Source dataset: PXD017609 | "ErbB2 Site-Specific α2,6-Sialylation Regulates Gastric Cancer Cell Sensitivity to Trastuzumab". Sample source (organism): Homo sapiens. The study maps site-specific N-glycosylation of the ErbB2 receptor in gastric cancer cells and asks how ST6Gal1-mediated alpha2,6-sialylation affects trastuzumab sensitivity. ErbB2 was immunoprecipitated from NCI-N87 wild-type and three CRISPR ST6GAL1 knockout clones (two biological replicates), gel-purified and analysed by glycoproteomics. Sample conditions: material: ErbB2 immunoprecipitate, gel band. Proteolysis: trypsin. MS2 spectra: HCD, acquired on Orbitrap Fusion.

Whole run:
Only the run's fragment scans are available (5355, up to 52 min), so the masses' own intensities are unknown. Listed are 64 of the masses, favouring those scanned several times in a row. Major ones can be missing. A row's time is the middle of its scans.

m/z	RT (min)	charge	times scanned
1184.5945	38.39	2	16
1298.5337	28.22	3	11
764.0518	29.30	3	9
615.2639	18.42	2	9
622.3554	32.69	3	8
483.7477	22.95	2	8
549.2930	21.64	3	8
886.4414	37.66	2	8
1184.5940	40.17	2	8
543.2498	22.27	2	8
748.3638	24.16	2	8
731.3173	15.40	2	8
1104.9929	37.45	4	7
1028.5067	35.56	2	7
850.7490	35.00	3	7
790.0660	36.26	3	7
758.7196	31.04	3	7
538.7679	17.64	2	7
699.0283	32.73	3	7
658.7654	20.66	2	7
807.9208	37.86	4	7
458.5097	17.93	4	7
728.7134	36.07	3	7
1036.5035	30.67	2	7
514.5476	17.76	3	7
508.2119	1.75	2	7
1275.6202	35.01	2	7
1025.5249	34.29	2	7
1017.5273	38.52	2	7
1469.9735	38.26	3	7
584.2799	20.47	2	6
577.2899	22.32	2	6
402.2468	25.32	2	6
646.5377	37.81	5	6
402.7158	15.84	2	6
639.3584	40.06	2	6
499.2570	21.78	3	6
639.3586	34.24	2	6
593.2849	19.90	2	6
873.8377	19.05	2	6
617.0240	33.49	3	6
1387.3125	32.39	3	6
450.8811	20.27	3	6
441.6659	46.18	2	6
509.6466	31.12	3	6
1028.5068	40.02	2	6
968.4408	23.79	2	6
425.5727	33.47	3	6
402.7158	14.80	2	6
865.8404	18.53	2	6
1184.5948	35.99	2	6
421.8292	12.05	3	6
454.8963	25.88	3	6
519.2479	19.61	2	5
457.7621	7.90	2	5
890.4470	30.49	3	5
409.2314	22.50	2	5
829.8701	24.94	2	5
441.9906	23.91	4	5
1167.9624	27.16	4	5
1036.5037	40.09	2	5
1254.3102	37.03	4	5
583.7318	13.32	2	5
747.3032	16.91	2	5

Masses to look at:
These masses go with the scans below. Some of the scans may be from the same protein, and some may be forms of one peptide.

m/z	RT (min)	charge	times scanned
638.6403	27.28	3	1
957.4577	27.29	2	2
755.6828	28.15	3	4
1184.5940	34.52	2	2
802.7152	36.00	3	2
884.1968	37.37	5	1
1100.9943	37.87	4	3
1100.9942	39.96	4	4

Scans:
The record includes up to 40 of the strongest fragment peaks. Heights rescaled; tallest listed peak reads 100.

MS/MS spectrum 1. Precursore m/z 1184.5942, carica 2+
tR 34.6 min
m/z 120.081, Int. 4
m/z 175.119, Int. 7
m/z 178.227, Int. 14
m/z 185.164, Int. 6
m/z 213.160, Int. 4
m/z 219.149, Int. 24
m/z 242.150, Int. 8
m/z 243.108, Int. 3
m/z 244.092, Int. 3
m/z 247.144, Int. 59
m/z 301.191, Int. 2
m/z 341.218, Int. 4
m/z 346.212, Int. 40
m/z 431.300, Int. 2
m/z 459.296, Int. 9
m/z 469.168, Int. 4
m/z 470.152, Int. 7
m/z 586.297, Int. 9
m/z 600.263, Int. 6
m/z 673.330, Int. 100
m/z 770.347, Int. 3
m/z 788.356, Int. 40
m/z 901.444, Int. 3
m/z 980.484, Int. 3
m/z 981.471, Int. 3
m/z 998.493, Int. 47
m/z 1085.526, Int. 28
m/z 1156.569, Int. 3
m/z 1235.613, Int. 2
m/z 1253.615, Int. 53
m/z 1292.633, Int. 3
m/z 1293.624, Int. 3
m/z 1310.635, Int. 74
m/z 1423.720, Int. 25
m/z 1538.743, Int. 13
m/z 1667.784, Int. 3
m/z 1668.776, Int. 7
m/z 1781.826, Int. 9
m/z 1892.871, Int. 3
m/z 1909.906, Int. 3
Call: FVVIQNEDLGPASPLDSTFYR (confidence 99%)
Peak annotations: 673.330 y5; 1310.635 y12; 247.144 b2; 1253.615 y11; 998.493 y8; 346.212 b3; 788.356 y6; 1085.526 y9; 1423.720 y13; 219.149 a2; 1538.743 y14; 1781.826 y16; 586.297 y4; 459.296 b4; 242.150 internal-IQ; 175.119 y1; 185.164 internal-VI-28; 120.081 Imm-F; 341.218 internal-VIQ; 213.160 internal-VI; 1909.906 y17; 1892.871 y17-17; 1292.633 y12-18; 1667.784 y15; 981.471 y8-17; 1156.569 y10; 244.092 internal-NE; 770.347 y6-18; 901.444 y7; 243.108 internal-QN; 980.484 y8-18; 431.300 a4; 1235.613 y11-18

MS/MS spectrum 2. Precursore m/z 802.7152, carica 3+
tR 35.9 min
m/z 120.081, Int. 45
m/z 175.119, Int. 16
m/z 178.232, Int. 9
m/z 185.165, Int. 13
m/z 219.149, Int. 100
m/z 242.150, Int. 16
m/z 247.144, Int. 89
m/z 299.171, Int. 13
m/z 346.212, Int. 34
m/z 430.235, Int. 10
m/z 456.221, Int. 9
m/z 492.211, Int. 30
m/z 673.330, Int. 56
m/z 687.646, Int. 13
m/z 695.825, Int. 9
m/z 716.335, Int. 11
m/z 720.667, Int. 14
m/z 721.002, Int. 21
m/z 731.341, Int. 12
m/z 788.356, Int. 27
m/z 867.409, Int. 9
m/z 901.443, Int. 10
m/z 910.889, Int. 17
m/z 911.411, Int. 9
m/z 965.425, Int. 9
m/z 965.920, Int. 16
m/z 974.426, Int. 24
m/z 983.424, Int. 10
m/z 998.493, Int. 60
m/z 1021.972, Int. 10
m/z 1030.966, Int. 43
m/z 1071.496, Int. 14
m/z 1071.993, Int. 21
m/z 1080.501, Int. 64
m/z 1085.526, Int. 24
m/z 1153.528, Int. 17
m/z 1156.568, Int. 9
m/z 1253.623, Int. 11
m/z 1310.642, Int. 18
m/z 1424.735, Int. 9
Compared with scan 1, the neutral mass is about 37.95 Da heavier. Shared peaks include that scan's y5, y6, y7, y8, y9, y10, y11 and y12.
Call: FVVIQNEDLGPASPLDSTFYR, carrying a calcium ion in place of two protons (+37.947 Da) at an undetermined site (confidence 90%)
Peak annotations: 219.149 a2; 247.144 b2; 1080.501 y19^2; 998.493 y8; 673.330 y5; 120.081 Imm-F; 1030.966 y18^2; 346.212 b3; 788.356 y6; 1085.526 y9; 974.426 y17^2; 721.002 y19^3 M+1; 1071.993 y19-17^2; 1310.642 y12; 1153.528 b10; 242.150 internal-IQ; 965.920 y17-17^2; 175.119 y1; 720.667 y19^3; 1071.496 y19-18^2; 687.646 y18^3; 1253.623 y11; 983.424 b8; 1021.972 y18-18^2; 901.443 y7; 965.425 y17-18^2; 1156.568 y10

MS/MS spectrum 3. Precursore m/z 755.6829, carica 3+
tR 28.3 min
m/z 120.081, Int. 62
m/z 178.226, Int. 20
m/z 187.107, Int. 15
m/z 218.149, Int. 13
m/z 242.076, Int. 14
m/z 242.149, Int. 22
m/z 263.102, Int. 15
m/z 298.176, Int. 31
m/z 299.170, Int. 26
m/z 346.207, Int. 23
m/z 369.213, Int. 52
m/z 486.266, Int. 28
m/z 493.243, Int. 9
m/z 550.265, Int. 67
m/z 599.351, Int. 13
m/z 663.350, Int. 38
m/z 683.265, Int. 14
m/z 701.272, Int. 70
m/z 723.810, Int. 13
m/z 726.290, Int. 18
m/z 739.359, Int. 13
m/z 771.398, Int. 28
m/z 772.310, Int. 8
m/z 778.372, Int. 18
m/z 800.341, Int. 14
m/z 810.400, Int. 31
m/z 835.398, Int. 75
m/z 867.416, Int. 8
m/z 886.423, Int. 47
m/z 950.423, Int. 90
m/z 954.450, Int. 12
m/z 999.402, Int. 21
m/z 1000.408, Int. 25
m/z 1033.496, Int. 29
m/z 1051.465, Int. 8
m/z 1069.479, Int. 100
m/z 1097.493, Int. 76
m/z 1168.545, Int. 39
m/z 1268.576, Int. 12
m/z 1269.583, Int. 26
Call: SPLAPSEGAGSDVFDGDLGM[+15.9949]GAAK (confidence 99%)
Peak annotations: 1069.479 b12; 950.423 y10; 1097.493 y11; 835.398 y9; 550.265 y6; 120.081 Imm-F; 369.213 b4; 886.423 y10-64; 1168.545 b13; 663.350 y7; 810.400 b9; 298.176 b3; 1033.496 y11-64; 771.398 y9-64; 486.266 y6-64; 346.207 y4; 778.372 y8; 263.102 internal-FD; 599.351 y7-64; 218.149 y2; 739.359 b8; 954.450 b11; 493.243 y5; 867.416 b10; 1051.465 b12-18

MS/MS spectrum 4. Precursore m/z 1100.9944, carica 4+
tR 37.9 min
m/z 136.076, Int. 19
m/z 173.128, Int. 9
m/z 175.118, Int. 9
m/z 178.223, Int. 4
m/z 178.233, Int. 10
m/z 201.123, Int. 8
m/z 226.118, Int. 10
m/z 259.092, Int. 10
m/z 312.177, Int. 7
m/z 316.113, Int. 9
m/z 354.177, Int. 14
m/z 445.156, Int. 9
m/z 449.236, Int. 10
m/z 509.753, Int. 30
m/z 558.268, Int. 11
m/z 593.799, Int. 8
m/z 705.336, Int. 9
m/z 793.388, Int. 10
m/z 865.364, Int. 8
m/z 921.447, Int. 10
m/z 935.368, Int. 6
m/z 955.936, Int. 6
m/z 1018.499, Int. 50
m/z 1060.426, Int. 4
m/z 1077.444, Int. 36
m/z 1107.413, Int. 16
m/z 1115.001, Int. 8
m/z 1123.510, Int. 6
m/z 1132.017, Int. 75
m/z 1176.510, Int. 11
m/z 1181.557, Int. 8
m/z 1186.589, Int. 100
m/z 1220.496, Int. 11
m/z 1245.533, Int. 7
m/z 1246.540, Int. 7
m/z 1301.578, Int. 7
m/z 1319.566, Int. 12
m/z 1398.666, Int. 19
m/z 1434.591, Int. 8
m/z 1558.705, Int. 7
Call: SLLEDDDM[+15.9949]GDLVDAEEYLVPQQGFFC[+57.0215]PDPAPGAGGMVHHR (confidence 90%)
Peak annotations: 1186.589 y12; 1132.017 y21^2; 1018.499 y10; 509.753 y10^2; 1398.666 y14; 136.076 Imm-Y; 1107.413 b10; 354.177 internal-PQQ; 1319.566 b12; 1220.496 b11; 558.268 internal-PQQGF; 226.118 internal-PQ; 921.447 y9; 793.388 y7; 449.236 y3; 259.092 internal-EE; 175.118 y1; 173.128 a2; 445.156 internal-DAEE; 705.336 internal-PQQGFF; 316.113 internal-DAE; 1181.557 y22^2; 1434.591 b13; 593.799 y12^2; 201.123 b2; 1558.705 y15; 312.177 y2; 1123.510 y21-17^2; 935.368 b8

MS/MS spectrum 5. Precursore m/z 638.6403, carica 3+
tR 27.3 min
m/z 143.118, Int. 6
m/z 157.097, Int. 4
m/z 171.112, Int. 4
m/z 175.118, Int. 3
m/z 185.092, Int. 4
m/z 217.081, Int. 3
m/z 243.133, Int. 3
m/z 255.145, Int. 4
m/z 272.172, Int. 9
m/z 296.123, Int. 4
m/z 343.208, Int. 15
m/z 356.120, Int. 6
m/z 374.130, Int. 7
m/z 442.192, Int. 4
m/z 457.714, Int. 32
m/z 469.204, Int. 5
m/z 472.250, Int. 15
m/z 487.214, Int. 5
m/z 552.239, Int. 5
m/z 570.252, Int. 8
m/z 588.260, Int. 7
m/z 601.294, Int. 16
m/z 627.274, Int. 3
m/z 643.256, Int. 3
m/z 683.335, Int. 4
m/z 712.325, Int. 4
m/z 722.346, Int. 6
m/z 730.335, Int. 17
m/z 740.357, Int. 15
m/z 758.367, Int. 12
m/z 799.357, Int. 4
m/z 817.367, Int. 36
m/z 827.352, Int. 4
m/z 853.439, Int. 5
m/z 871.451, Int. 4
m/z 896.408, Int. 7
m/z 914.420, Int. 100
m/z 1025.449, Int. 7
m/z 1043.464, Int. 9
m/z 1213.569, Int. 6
Call: SGGGDLTLGLEPSEEEAPR (confidence 99%)
Peak annotations: 914.420 y8; 817.367 y7; 457.714 y8^2; 730.335 y6; 601.294 y5; 343.208 y3; 472.250 y4; 740.357 b9-18; 758.367 b9; 272.172 y2; 1043.464 y9; 570.252 b7-18; 374.130 b5; 896.408 y8-18; 588.260 b7; 1025.449 y9-18; 1213.569 y11; 143.118 internal-LG-28; 356.120 b5-18; 487.214 b6; 469.204 b6-18; 853.439 b10-18; 171.112 internal-LG; 255.145 y2-17; 185.092 internal-PS; 799.357 y7-18; 683.335 b8-18; 157.097 internal-PS-28; 712.325 y6-18; 871.451 b10; 243.133 internal-LE; 643.256 internal-PSEEEA; 217.081 internal-SE; 175.118 y1

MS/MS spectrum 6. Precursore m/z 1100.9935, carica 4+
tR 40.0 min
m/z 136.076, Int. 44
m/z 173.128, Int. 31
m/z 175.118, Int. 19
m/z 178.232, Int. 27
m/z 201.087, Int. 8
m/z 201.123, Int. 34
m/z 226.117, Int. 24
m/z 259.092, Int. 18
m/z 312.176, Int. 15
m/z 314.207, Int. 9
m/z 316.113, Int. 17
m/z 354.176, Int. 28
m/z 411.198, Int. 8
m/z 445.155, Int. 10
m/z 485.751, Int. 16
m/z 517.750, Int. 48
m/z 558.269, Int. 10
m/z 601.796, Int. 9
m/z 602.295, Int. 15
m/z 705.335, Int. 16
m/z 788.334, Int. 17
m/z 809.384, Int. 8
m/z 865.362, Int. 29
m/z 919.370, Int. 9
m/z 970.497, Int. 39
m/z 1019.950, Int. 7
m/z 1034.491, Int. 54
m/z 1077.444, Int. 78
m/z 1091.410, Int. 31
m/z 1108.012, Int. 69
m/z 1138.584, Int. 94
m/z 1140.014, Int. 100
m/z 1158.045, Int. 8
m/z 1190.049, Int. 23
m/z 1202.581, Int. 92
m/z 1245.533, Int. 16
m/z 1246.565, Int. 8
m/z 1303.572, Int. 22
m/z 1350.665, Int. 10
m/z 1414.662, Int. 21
Same precursor as scan 4, but 2 min later. A modification may sit on another residue here, which would move the fragments between the two sites. Shared peaks include scan 4's b2, y1 and y2.
Call: SLLEDDDMGDLVDAEEYLVPQQGFFC[+57.0215]PDPAPGAGGM[+15.9949]VHHR (confidence 90%)
Peak annotations: 1140.014 y21^2; 1138.584 y12-64; 1202.581 y12; 1108.012 y21-64^2; 1034.491 y10; 517.750 y10^2; 136.076 Imm-Y; 970.497 y10-64; 201.123 b2; 1091.410 b10; 173.128 a2; 354.176 internal-PQQ; 226.117 internal-PQ; 1303.572 b12; 1414.662 y14; 175.118 y1; 259.092 internal-EE; 788.334 b7; 316.113 internal-DAE; 705.335 internal-PQQGFF; 485.751 y10-64^2; 312.176 y2; 558.269 internal-PQQGF; 1350.665 y14-64; 445.155 internal-DAEE; 601.796 y12^2; 314.207 b3; 919.370 b8; 809.384 y7; 201.087 internal-AE; 411.198 internal-PQQG

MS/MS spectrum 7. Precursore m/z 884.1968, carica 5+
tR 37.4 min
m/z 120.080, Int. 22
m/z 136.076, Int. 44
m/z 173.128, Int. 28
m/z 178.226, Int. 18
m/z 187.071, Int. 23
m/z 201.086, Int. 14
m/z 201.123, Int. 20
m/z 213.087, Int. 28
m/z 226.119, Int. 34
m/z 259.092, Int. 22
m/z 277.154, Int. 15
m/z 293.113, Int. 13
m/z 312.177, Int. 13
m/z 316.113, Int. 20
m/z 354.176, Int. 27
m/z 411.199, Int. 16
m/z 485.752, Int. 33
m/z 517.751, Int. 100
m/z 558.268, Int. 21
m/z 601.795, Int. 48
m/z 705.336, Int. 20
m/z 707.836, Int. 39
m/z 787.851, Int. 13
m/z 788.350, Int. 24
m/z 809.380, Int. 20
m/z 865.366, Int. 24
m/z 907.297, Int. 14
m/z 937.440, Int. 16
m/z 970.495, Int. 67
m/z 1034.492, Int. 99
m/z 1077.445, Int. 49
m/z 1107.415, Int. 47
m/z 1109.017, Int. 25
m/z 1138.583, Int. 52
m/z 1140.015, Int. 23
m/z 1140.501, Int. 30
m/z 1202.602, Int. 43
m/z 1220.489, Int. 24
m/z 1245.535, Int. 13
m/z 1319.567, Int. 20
Relative to scan 4, the neutral mass is about 16.00 Da heavier. The peaks in common include scan 4's b2, b10, b11, b12 and y2. Moved by the same mass, divided by the ion's charge: that scan's y7 to 809.380, y9 to 937.440, y10 to 1034.492, y10^2 to 517.751, y12^2 to 601.795.
Call: SLLEDDDM[+15.9949]GDLVDAEEYLVPQQGFFC[+57.0215]PDPAPGAGGM[+15.9949]VHHR (confidence 90%)
Peak annotations: 517.751 y10^2; 1034.492 y10; 970.495 y10-64; 1138.583 y12-64; 601.795 y12^2; 1107.415 b10; 136.076 Imm-Y; 707.836 y14^2; 226.119 internal-PQ; 485.752 y10-64^2; 173.128 a2; 213.087 internal-PD; 354.176 internal-PQQ; 1220.489 b11; 788.350 y15^2 M+1; 187.071 internal-DA; 1140.015 y21^2; 259.092 internal-EE; 120.080 Imm-F; 558.268 internal-PQQGF; 809.380 y7; 316.113 internal-DAE; 705.336 internal-PQQGFF; 1319.567 b12; 201.123 b2; 937.440 y9; 411.199 internal-PQQG; 277.154 internal-YL; 201.086 internal-AE; 312.177 y2; 293.113 internal-EY; 787.851 y15^2

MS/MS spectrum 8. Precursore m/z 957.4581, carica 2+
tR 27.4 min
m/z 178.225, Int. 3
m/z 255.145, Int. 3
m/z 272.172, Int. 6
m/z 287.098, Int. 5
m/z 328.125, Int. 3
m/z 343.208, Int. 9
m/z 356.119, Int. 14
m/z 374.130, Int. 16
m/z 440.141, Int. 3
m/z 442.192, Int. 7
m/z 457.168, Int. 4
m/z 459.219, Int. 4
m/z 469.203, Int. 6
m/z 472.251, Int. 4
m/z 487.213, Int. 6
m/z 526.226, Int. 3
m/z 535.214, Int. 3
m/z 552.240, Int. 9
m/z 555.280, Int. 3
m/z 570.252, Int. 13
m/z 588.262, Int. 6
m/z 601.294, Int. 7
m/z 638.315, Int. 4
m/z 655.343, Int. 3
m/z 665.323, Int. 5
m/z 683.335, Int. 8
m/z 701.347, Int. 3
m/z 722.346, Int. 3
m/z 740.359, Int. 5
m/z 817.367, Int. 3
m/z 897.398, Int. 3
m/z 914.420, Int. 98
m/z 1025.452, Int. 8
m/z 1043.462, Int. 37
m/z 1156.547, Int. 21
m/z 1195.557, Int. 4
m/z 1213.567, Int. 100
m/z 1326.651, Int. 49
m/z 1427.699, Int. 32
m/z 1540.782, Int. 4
The same neutral mass as scan 5, in a different charge state and at about the same time. The peaks in common include scan 5's y2, y3, y4, y5, y7, y8, y9 and y11.
Call: SGGGDLTLGLEPSEEEAPR (confidence 99%)
Peak annotations: 1213.567 y11; 914.420 y8; 1326.651 y12; 1043.462 y9; 1427.699 y13; 1156.547 y10; 374.130 b5; 356.119 b5-18; 570.252 b7-18; 343.208 y3; 1025.452 y9-18; 683.335 b8-18; 601.294 y5; 469.203 b6-18; 487.213 b6; 272.172 y2; 588.262 b7; 740.359 b9-18; 287.098 internal-GGGD; 1540.782 y14; 472.251 y4; 459.219 a6; 1195.557 y11-18; 701.347 b8; 817.367 y7; 897.398 y8-17; 255.145 y2-17

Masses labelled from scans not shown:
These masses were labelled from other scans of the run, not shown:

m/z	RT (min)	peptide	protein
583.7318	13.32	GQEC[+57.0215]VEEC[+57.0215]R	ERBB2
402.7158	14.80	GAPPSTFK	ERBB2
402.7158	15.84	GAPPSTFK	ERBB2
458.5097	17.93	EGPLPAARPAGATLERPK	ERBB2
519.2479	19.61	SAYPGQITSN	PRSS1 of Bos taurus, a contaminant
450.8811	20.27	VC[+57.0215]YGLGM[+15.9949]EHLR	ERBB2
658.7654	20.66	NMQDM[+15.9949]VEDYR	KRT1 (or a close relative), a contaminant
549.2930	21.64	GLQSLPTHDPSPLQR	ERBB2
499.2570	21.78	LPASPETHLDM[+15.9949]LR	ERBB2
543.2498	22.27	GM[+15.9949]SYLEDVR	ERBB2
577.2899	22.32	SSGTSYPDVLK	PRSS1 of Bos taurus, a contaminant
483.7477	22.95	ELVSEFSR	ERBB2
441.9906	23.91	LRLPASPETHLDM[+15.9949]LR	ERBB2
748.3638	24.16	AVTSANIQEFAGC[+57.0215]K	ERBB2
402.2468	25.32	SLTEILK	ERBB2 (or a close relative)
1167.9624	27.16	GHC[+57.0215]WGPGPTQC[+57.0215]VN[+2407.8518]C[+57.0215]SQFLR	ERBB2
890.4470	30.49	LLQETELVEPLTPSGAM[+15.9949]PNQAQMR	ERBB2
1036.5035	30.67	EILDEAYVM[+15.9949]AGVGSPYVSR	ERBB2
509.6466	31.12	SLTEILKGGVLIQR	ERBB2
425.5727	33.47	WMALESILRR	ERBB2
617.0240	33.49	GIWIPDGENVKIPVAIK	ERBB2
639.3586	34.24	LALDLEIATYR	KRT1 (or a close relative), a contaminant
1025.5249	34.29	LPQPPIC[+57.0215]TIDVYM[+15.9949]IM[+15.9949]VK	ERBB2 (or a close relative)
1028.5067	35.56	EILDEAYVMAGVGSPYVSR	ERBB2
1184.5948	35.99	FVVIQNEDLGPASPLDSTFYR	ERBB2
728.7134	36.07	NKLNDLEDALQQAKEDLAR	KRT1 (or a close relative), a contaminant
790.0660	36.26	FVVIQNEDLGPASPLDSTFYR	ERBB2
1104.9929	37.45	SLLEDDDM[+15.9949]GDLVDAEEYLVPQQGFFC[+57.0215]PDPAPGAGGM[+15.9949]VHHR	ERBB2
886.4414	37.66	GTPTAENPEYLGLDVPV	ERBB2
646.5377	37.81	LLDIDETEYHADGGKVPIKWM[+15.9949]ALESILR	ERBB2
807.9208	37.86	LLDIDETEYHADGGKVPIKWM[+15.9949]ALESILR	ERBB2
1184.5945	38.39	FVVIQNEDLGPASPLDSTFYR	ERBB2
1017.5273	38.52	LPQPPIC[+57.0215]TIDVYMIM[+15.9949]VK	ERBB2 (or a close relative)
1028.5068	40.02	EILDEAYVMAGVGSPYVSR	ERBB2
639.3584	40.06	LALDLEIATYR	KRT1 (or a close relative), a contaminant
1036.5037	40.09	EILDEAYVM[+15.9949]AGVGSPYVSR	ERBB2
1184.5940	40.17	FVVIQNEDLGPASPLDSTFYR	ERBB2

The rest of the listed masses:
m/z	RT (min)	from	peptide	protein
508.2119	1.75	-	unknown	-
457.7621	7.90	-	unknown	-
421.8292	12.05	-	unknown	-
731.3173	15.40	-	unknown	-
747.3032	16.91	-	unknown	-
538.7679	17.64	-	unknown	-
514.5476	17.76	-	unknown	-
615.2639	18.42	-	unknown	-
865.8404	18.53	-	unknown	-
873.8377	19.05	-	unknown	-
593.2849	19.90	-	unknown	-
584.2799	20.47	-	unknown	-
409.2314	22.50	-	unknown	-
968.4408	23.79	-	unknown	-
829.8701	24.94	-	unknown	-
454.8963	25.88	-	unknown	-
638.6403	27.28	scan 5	SGGGDLTLGLEPSEEEAPR	ERBB2
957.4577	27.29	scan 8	SGGGDLTLGLEPSEEEAPR	ERBB2
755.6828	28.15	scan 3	SPLAPSEGAGSDVFDGDLGM[+15.9949]GAAK	ERBB2
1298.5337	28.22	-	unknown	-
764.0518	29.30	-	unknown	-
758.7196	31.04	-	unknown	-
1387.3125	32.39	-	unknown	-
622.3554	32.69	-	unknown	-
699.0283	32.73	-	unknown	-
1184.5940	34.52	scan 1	FVVIQNEDLGPASPLDSTFYR	ERBB2
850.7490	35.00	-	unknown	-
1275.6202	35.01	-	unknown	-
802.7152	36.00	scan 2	FVVIQNEDLGPASPLDSTFYR with a calcium ion in place of two protons (+37.947 Da) (unlocalised)	ERBB2
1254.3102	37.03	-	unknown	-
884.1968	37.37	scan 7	SLLEDDDM[+15.9949]GDLVDAEEYLVPQQGFFC[+57.0215]PDPAPGAGGM[+15.9949]VHHR	ERBB2
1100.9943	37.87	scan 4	SLLEDDDM[+15.9949]GDLVDAEEYLVPQQGFFC[+57.0215]PDPAPGAGGMVHHR	ERBB2
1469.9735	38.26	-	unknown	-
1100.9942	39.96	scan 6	SLLEDDDMGDLVDAEEYLVPQQGFFC[+57.0215]PDPAPGAGGM[+15.9949]VHHR	ERBB2
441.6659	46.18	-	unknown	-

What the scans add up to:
- Scans 1, 2, 3, 4, 5, 6, 7 and 8: 4 peptides of Receptor tyrosine-protein kinase erbB-2 (ERBB2, P04626). These scans cover residues 986-1046 and 1054-1096 of its 1255 residues.